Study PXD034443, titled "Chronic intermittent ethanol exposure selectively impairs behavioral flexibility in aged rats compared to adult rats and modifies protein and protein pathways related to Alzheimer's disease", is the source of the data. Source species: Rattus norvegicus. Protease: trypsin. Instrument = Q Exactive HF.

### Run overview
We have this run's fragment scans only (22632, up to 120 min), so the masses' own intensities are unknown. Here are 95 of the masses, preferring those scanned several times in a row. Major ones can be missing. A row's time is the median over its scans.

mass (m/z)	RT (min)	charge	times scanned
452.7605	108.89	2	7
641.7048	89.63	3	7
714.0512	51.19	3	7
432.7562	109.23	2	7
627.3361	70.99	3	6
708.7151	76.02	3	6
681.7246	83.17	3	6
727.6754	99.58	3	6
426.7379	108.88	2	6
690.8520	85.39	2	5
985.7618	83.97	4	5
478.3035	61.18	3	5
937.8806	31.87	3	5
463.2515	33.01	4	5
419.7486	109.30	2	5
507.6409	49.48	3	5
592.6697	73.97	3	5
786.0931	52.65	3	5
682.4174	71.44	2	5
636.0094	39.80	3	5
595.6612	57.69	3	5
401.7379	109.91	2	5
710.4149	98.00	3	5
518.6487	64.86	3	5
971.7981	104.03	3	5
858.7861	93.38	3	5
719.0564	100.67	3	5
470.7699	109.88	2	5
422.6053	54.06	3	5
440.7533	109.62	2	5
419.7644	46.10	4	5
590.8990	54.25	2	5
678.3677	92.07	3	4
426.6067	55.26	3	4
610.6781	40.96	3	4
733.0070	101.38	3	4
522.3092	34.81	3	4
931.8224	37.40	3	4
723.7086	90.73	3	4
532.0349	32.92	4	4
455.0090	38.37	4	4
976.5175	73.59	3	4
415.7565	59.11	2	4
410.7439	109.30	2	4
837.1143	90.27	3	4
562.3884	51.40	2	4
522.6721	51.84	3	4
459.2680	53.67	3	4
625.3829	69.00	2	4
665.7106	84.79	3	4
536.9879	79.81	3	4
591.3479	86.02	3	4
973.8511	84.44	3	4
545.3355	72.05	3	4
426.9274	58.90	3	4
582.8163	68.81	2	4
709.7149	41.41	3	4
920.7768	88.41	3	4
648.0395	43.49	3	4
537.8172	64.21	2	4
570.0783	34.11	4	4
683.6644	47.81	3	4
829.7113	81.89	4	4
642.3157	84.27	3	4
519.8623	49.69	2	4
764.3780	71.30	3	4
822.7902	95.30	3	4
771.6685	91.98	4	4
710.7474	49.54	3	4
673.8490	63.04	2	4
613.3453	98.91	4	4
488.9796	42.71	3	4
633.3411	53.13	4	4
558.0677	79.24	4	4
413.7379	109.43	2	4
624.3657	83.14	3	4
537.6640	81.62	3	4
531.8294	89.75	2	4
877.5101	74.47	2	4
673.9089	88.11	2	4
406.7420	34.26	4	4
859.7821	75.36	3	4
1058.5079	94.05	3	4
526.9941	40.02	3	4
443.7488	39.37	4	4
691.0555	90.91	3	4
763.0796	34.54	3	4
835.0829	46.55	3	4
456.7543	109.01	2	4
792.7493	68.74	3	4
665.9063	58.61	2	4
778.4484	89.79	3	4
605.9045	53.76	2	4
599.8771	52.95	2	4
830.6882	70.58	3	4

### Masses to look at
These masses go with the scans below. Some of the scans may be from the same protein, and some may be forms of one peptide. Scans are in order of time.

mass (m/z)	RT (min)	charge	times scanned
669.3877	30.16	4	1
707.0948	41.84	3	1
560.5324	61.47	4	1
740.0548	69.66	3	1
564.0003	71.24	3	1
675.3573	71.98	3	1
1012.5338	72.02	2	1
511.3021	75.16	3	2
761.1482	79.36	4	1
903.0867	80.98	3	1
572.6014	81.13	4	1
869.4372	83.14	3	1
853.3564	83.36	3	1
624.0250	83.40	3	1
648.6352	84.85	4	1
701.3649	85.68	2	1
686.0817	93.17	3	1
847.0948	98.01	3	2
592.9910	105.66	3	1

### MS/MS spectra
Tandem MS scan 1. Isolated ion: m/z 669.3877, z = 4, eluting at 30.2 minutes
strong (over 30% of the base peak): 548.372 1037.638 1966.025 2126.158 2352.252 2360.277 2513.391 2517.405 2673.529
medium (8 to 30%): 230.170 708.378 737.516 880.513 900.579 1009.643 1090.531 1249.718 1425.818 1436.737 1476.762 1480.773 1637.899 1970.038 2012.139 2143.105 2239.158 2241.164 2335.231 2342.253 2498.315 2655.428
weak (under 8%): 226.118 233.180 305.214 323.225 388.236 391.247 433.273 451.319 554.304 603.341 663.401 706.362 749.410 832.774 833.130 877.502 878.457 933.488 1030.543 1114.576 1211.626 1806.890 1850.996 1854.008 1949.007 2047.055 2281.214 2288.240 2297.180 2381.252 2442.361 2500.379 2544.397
Hits:
  [TMTpro]-K[TMTpro]YHPDTNK[TMTpro]DDPK[TMTpro] (99%)
From: DnaJ homolog subfamily A member 3, mitochondrial (Dnaja3, A6K4R9)
Matched peaks: 548.372 = y2, 1037.638 = b3, 1637.899 = y9, 1009.643 = a3, 1249.718 = b5, 900.579 = b2, 2012.139 = b9, 737.516 = b1, 1425.818 = y7, 305.214 = intact tag, 663.401 = y3, 451.319 = y1

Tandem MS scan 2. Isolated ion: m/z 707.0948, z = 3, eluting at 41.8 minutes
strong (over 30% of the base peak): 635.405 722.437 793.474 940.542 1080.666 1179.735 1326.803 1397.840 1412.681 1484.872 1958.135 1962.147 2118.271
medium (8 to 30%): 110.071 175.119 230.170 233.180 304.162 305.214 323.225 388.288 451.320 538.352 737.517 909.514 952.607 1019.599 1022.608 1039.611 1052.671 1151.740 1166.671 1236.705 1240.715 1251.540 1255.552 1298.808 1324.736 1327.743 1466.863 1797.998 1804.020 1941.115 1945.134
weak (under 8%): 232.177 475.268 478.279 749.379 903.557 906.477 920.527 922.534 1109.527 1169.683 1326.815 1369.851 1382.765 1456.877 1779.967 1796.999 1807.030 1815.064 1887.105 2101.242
Hits:
  [TMTpro]-K[TMTpro]SQQVFASPSK[TMTpro] (99%)
From: Uncharacterized protein KIAA0930 homolog (Q4G008)
Matched peaks: 635.405 = y3, 1080.666 = b4, 1179.735 = b5, 1326.803 = b6, 722.437 = y4, 1397.840 = b7, 1484.872 = b8, 940.542 = y6, 793.474 = y5, 1151.740 = a5, 451.320 = y1, 952.607 = b3, 1052.671 = a4, 538.352 = y2, 305.214 = intact tag, 1298.808 = a6, 737.517 = b1, 1039.611 = y7, 1466.863 = b8-H2O, 1456.877 = a8, 1369.851 = a7, 922.534 = y6-H2O, 1382.765 = y10

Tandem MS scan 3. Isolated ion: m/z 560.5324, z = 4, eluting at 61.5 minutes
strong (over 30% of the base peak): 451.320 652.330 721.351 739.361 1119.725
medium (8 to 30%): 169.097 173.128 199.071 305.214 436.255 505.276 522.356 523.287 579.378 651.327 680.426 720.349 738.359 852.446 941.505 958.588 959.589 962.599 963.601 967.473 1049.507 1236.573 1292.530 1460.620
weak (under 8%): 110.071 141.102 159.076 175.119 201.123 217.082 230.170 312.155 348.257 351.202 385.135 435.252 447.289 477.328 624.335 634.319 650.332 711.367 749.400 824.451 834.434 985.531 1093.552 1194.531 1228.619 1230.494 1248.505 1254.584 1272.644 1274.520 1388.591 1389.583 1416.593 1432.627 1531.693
Hits: no confident match

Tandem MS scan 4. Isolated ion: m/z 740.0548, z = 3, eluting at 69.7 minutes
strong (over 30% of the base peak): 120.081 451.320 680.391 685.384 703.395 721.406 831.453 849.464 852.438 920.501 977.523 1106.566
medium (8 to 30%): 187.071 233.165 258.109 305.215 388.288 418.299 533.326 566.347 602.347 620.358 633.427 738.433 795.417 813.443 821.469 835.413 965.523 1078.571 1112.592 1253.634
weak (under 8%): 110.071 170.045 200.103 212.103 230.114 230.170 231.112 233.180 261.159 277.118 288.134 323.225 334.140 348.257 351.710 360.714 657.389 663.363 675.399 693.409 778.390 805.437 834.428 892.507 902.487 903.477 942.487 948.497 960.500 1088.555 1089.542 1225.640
Hits:
  [TMTpro]-LDSTQAGEFLGDNDK[TMTpro] (99%)
From: Brefeldin A-inhibited guanine nucleotide-exchange protein 1 (Arfgef1, D4A631)
Matched peaks: 852.438 = y5, 849.464 = b5, 120.081 = immonium F, 1106.566 = b8, 920.501 = b6, 703.395 = b4-H2O, 451.320 = y1, 721.406 = b4, 977.523 = b7, 831.453 = b5-H2O, 680.391 = y3, 533.326 = b2, 620.358 = b3, 965.523 = y6, 566.347 = y2, 795.417 = y4, 835.413 = y5-NH3, 187.071 = int GE, 418.299 = b1, 258.109 = int AGE, 305.215 = intact tag, 1253.634 = b9, 1078.571 = a8, 602.347 = b3-H2O, 233.165 = int FL-CO, 821.469 = a5, 1112.592 = y7, 693.409 = a4, 902.487 = b6-H2O, 334.140 = int GEF, 960.500 = b7-NH3, 1088.555 = b8-H2O, 834.428 = y5-H2O, 230.114 = int TQ, 948.497 = y6-NH3, 277.118 = int EF, 663.363 = y3-NH3, 261.159 = int FL, 1225.640 = a9, 778.390 = y4-NH3, 212.103 = int TQ-H2O, 892.507 = a6, 1089.542 = b8-NH3, 903.477 = b6-NH3, 200.103 = int QA

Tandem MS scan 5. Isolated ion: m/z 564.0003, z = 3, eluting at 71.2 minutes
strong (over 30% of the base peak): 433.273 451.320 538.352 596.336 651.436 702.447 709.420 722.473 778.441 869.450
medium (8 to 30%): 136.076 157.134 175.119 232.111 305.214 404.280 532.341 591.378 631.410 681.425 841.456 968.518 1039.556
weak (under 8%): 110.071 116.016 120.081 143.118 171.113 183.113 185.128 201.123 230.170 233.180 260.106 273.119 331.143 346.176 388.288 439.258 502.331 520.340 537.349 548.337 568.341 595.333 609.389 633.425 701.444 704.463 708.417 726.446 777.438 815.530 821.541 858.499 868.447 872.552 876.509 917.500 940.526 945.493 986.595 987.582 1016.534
Hits:
  [TMTpro]-QYLC[Carbamidomethyl]VALSK[TMTpro] (99%)
From: Brefeldin A-inhibited guanine nucleotide-exchange protein 1 (Arfgef1, D4A631) (or a close relative)
Matched peaks: 538.352 = y2, 709.420 = b3, 596.336 = b2, 869.450 = b4, 433.273 = b1, 451.320 = y1, 651.436 = y3, 722.473 = y4, 136.076 = immonium Y, 1039.556 = b6, 968.518 = b5, 841.456 = a4, 305.214 = intact tag, 681.425 = a3, 157.134 = int AL-CO, 232.111 = int C[Carbamidomethyl]V-CO, 821.541 = y5, 568.341 = a2, 260.106 = int C[Carbamidomethyl]V, 183.113 = int LS-H2O, 704.463 = y4-H2O, 520.340 = y2-H2O, 171.113 = int VA, 185.128 = int AL, 331.143 = int C[Carbamidomethyl]VA, 940.526 = a5, 633.425 = y3-H2O, 143.118 = int VA-CO, 201.123 = int LS

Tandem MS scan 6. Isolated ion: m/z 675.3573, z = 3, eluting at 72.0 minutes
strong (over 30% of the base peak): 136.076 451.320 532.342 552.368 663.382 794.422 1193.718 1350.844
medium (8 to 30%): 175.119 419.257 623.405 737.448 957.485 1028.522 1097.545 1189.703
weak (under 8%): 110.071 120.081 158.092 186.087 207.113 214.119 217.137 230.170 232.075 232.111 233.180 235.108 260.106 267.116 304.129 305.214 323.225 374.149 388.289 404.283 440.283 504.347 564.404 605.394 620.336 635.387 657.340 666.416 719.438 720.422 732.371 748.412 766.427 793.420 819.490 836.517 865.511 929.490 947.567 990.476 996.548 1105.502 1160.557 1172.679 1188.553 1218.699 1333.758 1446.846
Hits:
  [TMTpro]-NIMMYAC[Carbamidomethyl]VNATK[TMTpro] (99%)
From: Dmx-like 2 (Dmxl2, A0A8I5ZMW1)
Matched peaks: 794.422 = b4, 663.382 = b3, 136.076 = immonium Y, 451.320 = y1, 532.342 = b2, 552.368 = y2, 737.448 = y4, 957.485 = b5, 1028.522 = b6, 623.405 = y3, 419.257 = b1, 305.214 = intact tag, 232.111 = int C[Carbamidomethyl]V-CO, 766.427 = a4, 720.422 = y4-NH3, 929.490 = a5, 836.517 = y5, 504.347 = a2, 1188.553 = b7, 158.092 = int NA-CO, 1160.557 = a7, 819.490 = y5-NH3, 635.387 = a3, 374.149 = int C[Carbamidomethyl]VN, 186.087 = int NA, 232.075 = int AC[Carbamidomethyl], 605.394 = y3-H2O, 996.548 = y6, 207.113 = int YA-CO, 260.106 = int C[Carbamidomethyl]V, 719.438 = y4-H2O, 214.119 = int VN, 235.108 = int YA

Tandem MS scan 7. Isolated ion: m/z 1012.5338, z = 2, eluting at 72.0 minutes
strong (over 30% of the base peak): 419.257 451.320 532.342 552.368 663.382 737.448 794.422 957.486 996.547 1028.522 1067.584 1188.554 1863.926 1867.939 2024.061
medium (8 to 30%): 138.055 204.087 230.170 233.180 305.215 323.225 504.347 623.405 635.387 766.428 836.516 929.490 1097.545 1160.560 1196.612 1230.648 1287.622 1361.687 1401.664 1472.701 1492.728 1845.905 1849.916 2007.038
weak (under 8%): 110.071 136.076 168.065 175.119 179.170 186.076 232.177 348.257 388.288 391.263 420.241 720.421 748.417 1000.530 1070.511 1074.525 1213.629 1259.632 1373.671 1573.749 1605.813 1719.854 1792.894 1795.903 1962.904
Same neutral mass as scan 6, at another charge and at about the same time. Recurring here: scan 6's b6, b7, y1, y2, y3, y4, y5 and y6.
Hits:
  [TMTpro]-NIMMYAC[Carbamidomethyl]VNATK[TMTpro] (99%)
From: Dmx-like 2 (Dmxl2, A0A8I5ZMW1)
Matched peaks: 2024.061 = p, 663.382 = b3, 794.422 = b4, 419.257 = b1, 957.486 = b5, 532.342 = b2, 1028.522 = b6, 451.320 = y1, 737.448 = y4, 552.368 = y2, 996.547 = y6, 1067.584 = y7, 1188.554 = b7, 623.405 = y3, 1230.648 = y8, 504.347 = a2, 305.215 = intact tag, 1287.622 = b8, 1401.664 = b9, 836.516 = y5, 1361.687 = y9, 1472.701 = b10, 1492.728 = y10, 929.490 = a5, 1160.560 = a7, 766.428 = a4, 635.387 = a3, 1573.749 = b11, 391.263 = a1, 136.076 = immonium Y, 1259.632 = a8, 1605.813 = y11, 720.421 = y4-NH3, 1000.530 = a6, 1213.629 = y8-NH3, 1373.671 = a9

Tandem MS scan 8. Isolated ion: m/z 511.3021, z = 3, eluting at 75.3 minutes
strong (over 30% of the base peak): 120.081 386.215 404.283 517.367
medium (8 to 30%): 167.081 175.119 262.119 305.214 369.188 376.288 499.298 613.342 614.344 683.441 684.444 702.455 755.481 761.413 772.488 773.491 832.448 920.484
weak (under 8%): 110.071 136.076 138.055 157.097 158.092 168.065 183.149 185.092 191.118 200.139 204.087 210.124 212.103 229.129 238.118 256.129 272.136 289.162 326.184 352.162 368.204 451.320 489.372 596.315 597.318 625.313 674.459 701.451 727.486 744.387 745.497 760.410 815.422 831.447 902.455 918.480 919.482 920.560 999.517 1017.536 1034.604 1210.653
Hits:
  [TMTpro]-VLPSAFNIPNR (99%)
From: Dmx-like 2 (Dmxl2, A0A8I5ZMW1)
Matched peaks: 517.367 = b2, 404.283 = b1, 120.081 = immonium F, 386.215 = y3, 369.188 = y3-NH3, 499.298 = y4, 175.119 = y1, 376.288 = a1, 262.119 = int FN, 613.342 = y5, 167.081 = int PS-H2O, 305.214 = intact tag, 772.488 = b5, 683.441 = b4-H2O, 701.451 = b4, 760.410 = y6, 272.136 = y2-NH3, 489.372 = a2, 212.103 = int PN, 289.162 = y2, 238.118 = int PSA-H2O, 185.092 = int PS, 368.204 = y3-H2O, 157.097 = int PS-CO, 918.480 = y8, 831.447 = y7, 596.315 = y5-NH3, 158.092 = y1-NH3, 256.129 = int PSA

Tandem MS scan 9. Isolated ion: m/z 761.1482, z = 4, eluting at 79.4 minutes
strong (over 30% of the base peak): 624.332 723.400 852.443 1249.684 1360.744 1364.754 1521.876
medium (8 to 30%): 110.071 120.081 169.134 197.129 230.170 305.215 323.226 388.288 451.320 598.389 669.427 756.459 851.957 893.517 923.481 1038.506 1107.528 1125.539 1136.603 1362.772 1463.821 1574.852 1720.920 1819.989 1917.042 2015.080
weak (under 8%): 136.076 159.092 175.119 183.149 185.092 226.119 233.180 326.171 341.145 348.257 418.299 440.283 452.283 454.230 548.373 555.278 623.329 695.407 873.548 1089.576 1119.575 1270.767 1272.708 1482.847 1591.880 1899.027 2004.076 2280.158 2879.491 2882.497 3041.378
Hits:
  [TMTpro]-FGDVEADSPVEQTIIQDHSAFK[TMTpro] (99%)
From: Dmx-like 2 (Dmxl2, A0A8I5ZMW1)
Matched peaks: 723.400 = b4, 624.332 = b3, 852.443 = b5, 1249.684 = y8, 1720.920 = y12, 451.320 = y1, 1917.042 = y14, 1038.506 = b7, 756.459 = y4, 1136.603 = y7, 893.517 = y5, 1125.539 = b8, 110.071 = immonium H, 169.134 = int PV-CO, 1463.821 = y10, 923.481 = b6, 598.389 = y2, 1107.528 = b8-H2O, 305.215 = intact tag, 669.427 = y3, 1819.989 = y13, 120.081 = immonium F, 1574.852 = y11-NH3, 1362.772 = y9, 197.129 = int PV, 851.957 = y12-H2O^2, 1591.880 = y11, 326.171 = int PVE, 454.230 = int PVEQ, 1899.027 = y14-H2O, 452.283 = b1, 1119.575 = y7-NH3, 695.407 = a4, 555.278 = int PVEQT, 2004.076 = y15, 185.092 = int SP

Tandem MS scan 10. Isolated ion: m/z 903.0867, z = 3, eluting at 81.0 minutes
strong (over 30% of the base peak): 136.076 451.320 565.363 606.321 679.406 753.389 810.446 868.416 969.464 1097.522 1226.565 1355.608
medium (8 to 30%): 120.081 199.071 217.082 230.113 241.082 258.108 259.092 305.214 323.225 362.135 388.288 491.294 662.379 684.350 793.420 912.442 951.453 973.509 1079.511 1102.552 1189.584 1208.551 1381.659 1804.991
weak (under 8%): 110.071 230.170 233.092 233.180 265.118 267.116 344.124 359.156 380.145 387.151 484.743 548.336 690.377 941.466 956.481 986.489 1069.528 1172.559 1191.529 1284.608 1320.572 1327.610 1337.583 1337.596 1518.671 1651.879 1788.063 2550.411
Hits:
  [TMTpro]-WDFDTQEEYSEYMNNK[TMTpro] (99%)
From: Protein Red (Ik, Q66HG8)
Matched peaks: 868.416 = b4, 1226.565 = b7, 136.076 = immonium Y, 679.406 = y3, 969.464 = b5, 1355.608 = b8, 1097.522 = b6, 810.446 = y4, 606.321 = b2, 753.389 = b3, 451.320 = y1, 565.363 = y2, 951.453 = b5-H2O, 973.509 = y5, 1079.511 = b6-H2O, 305.214 = intact tag, 662.379 = y3-NH3, 491.294 = b1, 120.081 = immonium F, 793.420 = y4-NH3, 259.092 = int EE, 258.108 = int QE, 1189.584 = y7, 1208.551 = b7-H2O, 241.082 = int EE-H2O, 362.135 = int EYS-H2O, 217.082 = int DT, 230.113 = int TQ, 199.071 = int DT-H2O, 1102.552 = y6, 380.145 = int EYS, 956.481 = y5-NH3, 1518.671 = b9, 1069.528 = a6, 1172.559 = y7-NH3, 941.466 = a5, 1337.596 = b8-H2O, 548.336 = y2-NH3, 387.151 = int QEE, 359.156 = int TQE, 1327.610 = a8

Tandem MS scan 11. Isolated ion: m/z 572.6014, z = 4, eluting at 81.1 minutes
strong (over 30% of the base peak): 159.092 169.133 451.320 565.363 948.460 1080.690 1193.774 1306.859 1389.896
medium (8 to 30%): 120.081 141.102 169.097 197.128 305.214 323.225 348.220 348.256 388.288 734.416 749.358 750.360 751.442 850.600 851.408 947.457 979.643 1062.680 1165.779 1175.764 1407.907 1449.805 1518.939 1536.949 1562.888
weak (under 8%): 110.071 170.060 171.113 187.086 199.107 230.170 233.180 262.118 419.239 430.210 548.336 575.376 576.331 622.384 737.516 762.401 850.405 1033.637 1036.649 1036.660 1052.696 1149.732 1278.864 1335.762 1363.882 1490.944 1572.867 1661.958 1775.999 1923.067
Hits:
  [TMTpro]-K[TMTpro]IETLLTEWNK[TMTpro] (99%)
From: Dmx-like 2 (Dmxl2, A0A8I5ZMW1)
Matched peaks: 1193.774 = b5, 1080.690 = b4, 159.092 = immonium W, 565.363 = y2, 1306.859 = b6, 1389.896 = b7-H2O, 451.320 = y1, 979.643 = b3, 1407.907 = b7, 1165.779 = a5, 751.442 = y3, 1062.680 = b4-H2O, 1536.949 = b8, 1518.939 = b8-H2O, 305.214 = intact tag, 734.416 = y3-NH3, 1175.764 = b5-H2O, 850.600 = b2, 548.336 = y2-NH3, 737.516 = b1, 1052.696 = a4, 1278.864 = a6

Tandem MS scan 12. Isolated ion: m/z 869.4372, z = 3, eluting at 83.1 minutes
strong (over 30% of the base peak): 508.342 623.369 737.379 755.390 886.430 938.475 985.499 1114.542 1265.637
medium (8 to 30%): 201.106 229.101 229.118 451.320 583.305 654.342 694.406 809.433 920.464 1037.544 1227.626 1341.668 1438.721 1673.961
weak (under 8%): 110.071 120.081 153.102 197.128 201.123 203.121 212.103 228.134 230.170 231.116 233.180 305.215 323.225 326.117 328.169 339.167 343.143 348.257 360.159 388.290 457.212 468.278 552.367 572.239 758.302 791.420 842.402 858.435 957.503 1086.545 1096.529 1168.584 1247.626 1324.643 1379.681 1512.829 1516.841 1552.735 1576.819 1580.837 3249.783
Hits:
  [TMTpro]-YDATMVEINPMVEDADGK[TMTpro] (99%)
From: Succinate--CoA ligase [ADP-forming] subunit beta, mitochondrial (Sucla2, F1LM47)
Matched peaks: 886.430 = b5, 1114.542 = b7, 985.499 = b6, 755.390 = b4, 508.342 = y2, 938.475 = y6, 1265.637 = y9, 623.369 = y3, 737.379 = b4-H2O, 809.433 = y5, 694.406 = y4, 1341.668 = b9, 1037.544 = y7, 1227.626 = b8, 229.101 = int PM, 451.320 = y1, 654.342 = b3, 583.305 = b2, 201.106 = int PM-CO, 920.464 = y6-H2O, 229.118 = int VE, 1438.721 = b10, 305.215 = intact tag, 328.169 = int PMV, 343.143 = int NPM, 572.239 = int PMVED, 858.435 = a5, 1168.584 = y8, 1552.735 = b11-NH3, 1379.681 = y10, 1247.626 = y9-H2O, 468.278 = b1, 457.212 = int PMVE, 1086.545 = a7, 212.103 = int NP, 203.121 = int MV-CO, 228.134 = int IN, 360.159 = int MVE, 957.503 = a6, 1324.643 = b9-NH3, 201.123 = int VE-CO, 1096.529 = b7-H2O, 231.116 = int MV, 791.420 = y5-H2O

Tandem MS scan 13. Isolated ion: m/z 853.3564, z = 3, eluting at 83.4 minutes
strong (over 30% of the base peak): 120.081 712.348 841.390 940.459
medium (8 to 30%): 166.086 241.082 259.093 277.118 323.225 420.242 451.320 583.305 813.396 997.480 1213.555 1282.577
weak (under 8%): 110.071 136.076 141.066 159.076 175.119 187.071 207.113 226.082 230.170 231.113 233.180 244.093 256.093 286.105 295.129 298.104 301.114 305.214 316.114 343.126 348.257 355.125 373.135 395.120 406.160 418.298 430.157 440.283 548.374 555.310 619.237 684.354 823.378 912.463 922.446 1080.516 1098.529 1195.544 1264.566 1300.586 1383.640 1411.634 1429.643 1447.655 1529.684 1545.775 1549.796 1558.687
Hits:
  [TMTpro]-DYEEVGTDSFEEENEGEEF (99%)
From: Tubulin alpha-8 chain (Tuba8, Q6AY56)
Matched peaks: 841.390 = b4, 120.081 = immonium F, 940.459 = b5, 712.348 = b3, 277.118 = y2-H2O, 166.086 = y1, 997.480 = b6, 1282.577 = b9-H2O, 583.305 = b2, 420.242 = b1, 813.396 = a4, 1213.555 = b8, 241.082 = int EE-H2O, 259.093 = int EE, 244.093 = int EN, 187.071 = int EG, 1098.529 = b7, 912.463 = a5, 1300.586 = b9, 159.076 = int GT, 305.214 = intact tag, 136.076 = immonium Y, 226.082 = int EN-H2O, 316.114 = int EGE, 1558.687 = b11-H2O, 298.104 = int EGE-H2O, 684.354 = a3, 141.066 = int GT-H2O, 355.125 = int EEN-H2O, 922.446 = b5-H2O, 1195.544 = b8-H2O, 1080.516 = b7-H2O, 823.378 = b4-H2O, 295.129 = y2, 1429.643 = b10-H2O, 406.160 = y3-H2O, 373.135 = int EEN, 430.157 = int ENEG, 555.310 = a2, 1447.655 = b10, 301.114 = int NEG

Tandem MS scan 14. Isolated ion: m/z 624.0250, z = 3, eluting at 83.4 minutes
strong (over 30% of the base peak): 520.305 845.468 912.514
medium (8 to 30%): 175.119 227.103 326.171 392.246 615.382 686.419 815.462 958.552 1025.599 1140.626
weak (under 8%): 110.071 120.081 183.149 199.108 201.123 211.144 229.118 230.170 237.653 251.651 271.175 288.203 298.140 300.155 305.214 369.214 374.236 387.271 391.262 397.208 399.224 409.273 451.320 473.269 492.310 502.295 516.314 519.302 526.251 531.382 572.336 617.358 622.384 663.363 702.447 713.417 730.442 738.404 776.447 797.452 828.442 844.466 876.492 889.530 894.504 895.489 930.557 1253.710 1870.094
Hits:
  [TMTpro]-SQPLDLPEAVEVIR (99%)
From: Dmx-like 2 (Dmxl2, A0A8I5ZMW1)
Matched peaks: 912.514 = y8, 520.305 = b2, 845.468 = b5, 686.419 = y6, 326.171 = int PLD, 815.462 = y7, 1140.626 = y10, 392.246 = b1, 227.103 = int PE, 1025.599 = y9, 958.552 = b6, 615.382 = y5, 175.119 = y1, 298.140 = int PEA, 502.295 = b2-H2O, 199.108 = int PE-CO, 516.314 = y4, 183.149 = int PL-CO, 492.310 = a2, 617.358 = b3, 730.442 = b4, 387.271 = y3, 526.251 = int PEAVE, 797.452 = y7-H2O, 211.144 = int PL, 397.208 = int PEAV, 702.447 = a4, 305.214 = intact tag, 894.504 = y8-H2O, 895.489 = y8-NH3, 271.175 = y2-NH3, 930.557 = a6, 288.203 = y2, 201.123 = int LD-CO, 300.155 = int EAV, 828.442 = b5-NH3, 229.118 = int LD, 1253.710 = y11, 713.417 = b4-NH3, 399.224 = int AVEV

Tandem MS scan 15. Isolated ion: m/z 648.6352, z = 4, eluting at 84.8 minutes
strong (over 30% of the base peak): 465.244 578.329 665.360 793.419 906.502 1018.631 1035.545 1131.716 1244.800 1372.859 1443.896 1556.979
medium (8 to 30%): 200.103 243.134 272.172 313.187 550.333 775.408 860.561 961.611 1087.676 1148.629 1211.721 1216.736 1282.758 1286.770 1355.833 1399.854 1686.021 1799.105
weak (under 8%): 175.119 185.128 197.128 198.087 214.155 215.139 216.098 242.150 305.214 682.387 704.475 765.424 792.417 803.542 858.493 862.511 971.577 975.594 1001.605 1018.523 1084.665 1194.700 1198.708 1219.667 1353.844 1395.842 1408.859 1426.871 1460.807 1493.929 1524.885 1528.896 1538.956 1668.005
Hits:
  [TMTpro]-C[Carbamidomethyl]ISQLELAQLIGTGVK[TMTpro]PR (99%)
From: Brefeldin A-inhibited guanine nucleotide-exchange protein 1 (Arfgef1, D4A631)
Matched peaks: 793.419 = b4, 1131.716 = y8, 1018.631 = y7, 1443.896 = y11, 1035.545 = b6, 1244.800 = y9, 1372.859 = y10, 578.329 = b2, 465.244 = b1, 906.502 = b5, 1556.979 = y12, 665.360 = b3, 775.408 = b4-H2O, 1686.021 = y13, 1355.833 = y10-NH3, 860.561 = y5, 243.134 = int LE, 313.187 = int LAQ, 200.103 = int AQ, 961.611 = y6, 550.333 = a2, 1799.105 = y14, 272.172 = y2, 1148.629 = b7, 765.424 = a4, 215.139 = int LE-CO, 1219.667 = b8, 1668.005 = y13-H2O, 1018.523 = b6-NH3, 198.087 = int SQ-H2O, 214.155 = int QL-CO, 216.098 = int SQ, 1426.871 = y11-NH3, 242.150 = int QL, 704.475 = y3, 1538.956 = y12-H2O, 175.119 = y1, 305.214 = intact tag, 1460.807 = b10, 803.542 = y4, 1001.605 = y7-NH3, 185.128 = int LA

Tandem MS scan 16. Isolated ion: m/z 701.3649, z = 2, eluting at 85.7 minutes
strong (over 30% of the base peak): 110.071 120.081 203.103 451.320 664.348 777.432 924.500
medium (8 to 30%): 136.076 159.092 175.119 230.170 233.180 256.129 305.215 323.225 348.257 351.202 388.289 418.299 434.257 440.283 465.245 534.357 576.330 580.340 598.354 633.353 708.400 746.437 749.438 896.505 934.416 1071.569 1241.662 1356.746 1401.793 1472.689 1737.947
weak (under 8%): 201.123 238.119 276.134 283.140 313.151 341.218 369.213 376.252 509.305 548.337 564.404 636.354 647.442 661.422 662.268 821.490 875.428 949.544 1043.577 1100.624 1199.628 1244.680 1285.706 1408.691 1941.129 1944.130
Hits:
  [TMTpro]-ETEIFFQPS (98%)
From: Dmx-like 2 (Dmxl2, A0A8I5ZMW1)
Matched peaks: 120.081 = immonium F, 777.432 = b4, 203.103 = y2, 664.348 = b3, 924.500 = b5, 305.215 = intact tag, 1071.569 = b6, 434.257 = b1, 749.438 = a4, 896.505 = a5, 1199.628 = b7, 636.354 = a3, 1043.577 = a6, 313.151 = y3-H2O

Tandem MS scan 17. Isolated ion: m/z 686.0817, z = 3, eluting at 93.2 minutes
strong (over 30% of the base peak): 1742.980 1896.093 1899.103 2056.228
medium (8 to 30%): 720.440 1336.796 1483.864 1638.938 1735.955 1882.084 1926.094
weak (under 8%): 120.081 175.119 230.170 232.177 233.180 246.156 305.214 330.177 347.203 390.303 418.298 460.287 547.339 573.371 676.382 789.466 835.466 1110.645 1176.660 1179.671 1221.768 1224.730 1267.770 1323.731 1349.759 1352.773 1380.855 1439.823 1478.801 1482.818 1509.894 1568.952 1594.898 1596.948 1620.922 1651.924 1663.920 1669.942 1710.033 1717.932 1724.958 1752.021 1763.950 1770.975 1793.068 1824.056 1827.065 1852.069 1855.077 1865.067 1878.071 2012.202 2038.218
Hits:
  [TMTpro]-IEEIK[TMTpro]DFLLTAR (99%)
From: Large ribosomal subunit protein eL38 (Rpl38, P63174)
Matched peaks: 2056.228 = p, 720.440 = y6, 1336.796 = b6, 1638.938 = y11, 1483.864 = b7, 175.119 = y1, 1596.948 = b8, 676.382 = b3, 418.298 = b1, 835.466 = y7, 1380.855 = y9, 547.339 = b2, 789.466 = b4, 1509.894 = y10, 1710.033 = b9, 1267.770 = y8, 305.214 = intact tag, 120.081 = immonium F, 390.303 = a1, 1221.768 = b5, 460.287 = y4, 1568.952 = a8, 347.203 = y3, 573.371 = y5, 1793.068 = b10-H2O, 330.177 = y3-NH3, 246.156 = y2, 1620.922 = y11-H2O

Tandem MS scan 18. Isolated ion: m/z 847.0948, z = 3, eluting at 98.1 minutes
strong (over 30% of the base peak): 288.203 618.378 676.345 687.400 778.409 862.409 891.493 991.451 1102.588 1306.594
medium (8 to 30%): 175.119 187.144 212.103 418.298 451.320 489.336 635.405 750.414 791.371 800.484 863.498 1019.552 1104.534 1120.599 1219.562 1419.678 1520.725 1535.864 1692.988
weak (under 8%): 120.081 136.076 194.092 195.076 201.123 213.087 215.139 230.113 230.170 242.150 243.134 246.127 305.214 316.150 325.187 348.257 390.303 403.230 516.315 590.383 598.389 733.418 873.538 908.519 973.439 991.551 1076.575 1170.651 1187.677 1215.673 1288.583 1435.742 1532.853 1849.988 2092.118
Hits:
  [TMTpro]-IAEC[Carbamidomethyl]LQTISDLEADC[Carbamidomethyl]LDLR (99%)
From: Autophagy-related protein 16-1 (Atg16l1, A0A0G2K9U6)
Matched peaks: 778.409 = b4, 1306.594 = y11, 891.493 = b5, 1102.588 = b7-H2O, 618.378 = b3, 288.203 = y2, 862.409 = y7, 991.451 = y8, 676.345 = y5, 1104.534 = y9, 1120.599 = b7, 1019.552 = b6, 1219.562 = y10, 791.371 = y6, 418.298 = b1, 489.336 = b2, 212.103 = int QT-H2O, 175.119 = y1, 1419.678 = y12, 1520.725 = y13, 750.414 = a4, 863.498 = a5, 187.144 = int TI-CO, 1215.673 = b8-H2O, 403.230 = y3, 1288.583 = y11-H2O, 973.439 = y8-H2O, 305.214 = intact tag, 242.150 = int LQ, 215.139 = int TI, 201.123 = int IS, 390.303 = a1, 230.113 = int QT, 316.150 = int ISD, 991.551 = a6, 590.383 = a3, 243.134 = int LE, 516.315 = y4, 1435.742 = b10

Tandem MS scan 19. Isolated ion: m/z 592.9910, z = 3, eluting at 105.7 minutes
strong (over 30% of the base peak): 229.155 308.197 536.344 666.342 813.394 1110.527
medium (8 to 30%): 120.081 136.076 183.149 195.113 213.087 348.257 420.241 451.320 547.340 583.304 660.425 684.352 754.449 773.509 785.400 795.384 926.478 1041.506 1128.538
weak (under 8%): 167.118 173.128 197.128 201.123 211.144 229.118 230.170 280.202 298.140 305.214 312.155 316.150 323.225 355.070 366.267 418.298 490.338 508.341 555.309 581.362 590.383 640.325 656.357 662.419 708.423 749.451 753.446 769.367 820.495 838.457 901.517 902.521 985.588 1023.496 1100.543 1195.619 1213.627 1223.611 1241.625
Hits:
  [TMTpro]-DYTEIDSIPPLPL (99%)
From: Dmx-like 2 (Dmxl2, A0A8I5ZMW1)
Matched peaks: 813.394 = b4, 229.155 = y2, 536.344 = y5, 308.197 = int IPP, 1110.527 = b7-H2O, 666.342 = b3-H2O, 684.352 = b3, 420.241 = b1, 1128.538 = b7, 583.304 = b2, 1041.506 = b6, 795.384 = b4-H2O, 195.113 = int PP, 785.400 = a4, 926.478 = b5, 136.076 = immonium Y, 298.140 = int IDS-H2O, 1223.611 = b8-H2O, 167.118 = int PP-CO, 305.214 = intact tag, 211.144 = y2-H2O, 229.118 = int ID, 656.357 = a3, 1100.543 = a7, 555.309 = a2, 173.128 = int SI-CO, 201.123 = int SI, 1213.627 = a8, 1241.625 = b8, 316.150 = int IDS, 1023.496 = b6-H2O

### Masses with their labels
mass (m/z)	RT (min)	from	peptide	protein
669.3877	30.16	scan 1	[TMTpro]-K[TMTpro]YHPDTNK[TMTpro]DDPK[TMTpro]	Dnaja3
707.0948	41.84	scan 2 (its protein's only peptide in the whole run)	[TMTpro]-K[TMTpro]SQQVFASPSK[TMTpro]	Uncharacterized protein KIAA0930 homolog (Q4G008) (rests on one peptide)
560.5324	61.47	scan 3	unlabelled	-
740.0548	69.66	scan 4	[TMTpro]-LDSTQAGEFLGDNDK[TMTpro]	Arfgef1
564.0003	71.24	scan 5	[TMTpro]-QYLC[Carbamidomethyl]VALSK[TMTpro]	Arfgef1 (or a close relative)
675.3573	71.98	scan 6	[TMTpro]-NIMMYAC[Carbamidomethyl]VNATK[TMTpro]	Dmxl2
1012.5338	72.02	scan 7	[TMTpro]-NIMMYAC[Carbamidomethyl]VNATK[TMTpro]	Dmxl2
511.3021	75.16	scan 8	[TMTpro]-VLPSAFNIPNR	Dmxl2
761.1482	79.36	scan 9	[TMTpro]-FGDVEADSPVEQTIIQDHSAFK[TMTpro]	Dmxl2
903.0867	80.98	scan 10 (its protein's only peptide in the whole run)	[TMTpro]-WDFDTQEEYSEYMNNK[TMTpro]	Ik (rests on one peptide)
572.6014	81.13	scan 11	[TMTpro]-K[TMTpro]IETLLTEWNK[TMTpro]	Dmxl2
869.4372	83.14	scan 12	[TMTpro]-YDATMVEINPMVEDADGK[TMTpro]	Sucla2
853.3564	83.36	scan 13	[TMTpro]-DYEEVGTDSFEEENEGEEF	Tuba8
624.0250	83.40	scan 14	[TMTpro]-SQPLDLPEAVEVIR	Dmxl2
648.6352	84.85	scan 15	[TMTpro]-C[Carbamidomethyl]ISQLELAQLIGTGVK[TMTpro]PR	Arfgef1
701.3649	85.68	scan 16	[TMTpro]-ETEIFFQPS	Dmxl2
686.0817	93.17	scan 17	[TMTpro]-IEEIK[TMTpro]DFLLTAR	Rpl38
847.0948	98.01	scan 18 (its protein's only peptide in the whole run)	[TMTpro]-IAEC[Carbamidomethyl]LQTISDLEADC[Carbamidomethyl]LDLR	Atg16l1 (rests on one peptide)
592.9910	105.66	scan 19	[TMTpro]-DYTEIDSIPPLPL	Dmxl2

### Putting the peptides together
- Scans 4, 5 and 15: 3 peptides of Brefeldin A-inhibited guanine nucleotide-exchange protein 1 (Arfgef1, D4A631). These scans cover residues 480-488, 740-754 and 1047-1064 of its 1846 residues. 1 of the peptides could also come from a close relative.
- Scans 6, 7, 8, 9, 11, 14, 16 and 19: 7 peptides of Dmx-like 2 (Dmxl2, A0A8I5ZMW1). These scans cover residues 494-504, 561-572, 874-882, 981-994, 1282-1303, 1420-1432 and 3020-3030 of its 3035 residues.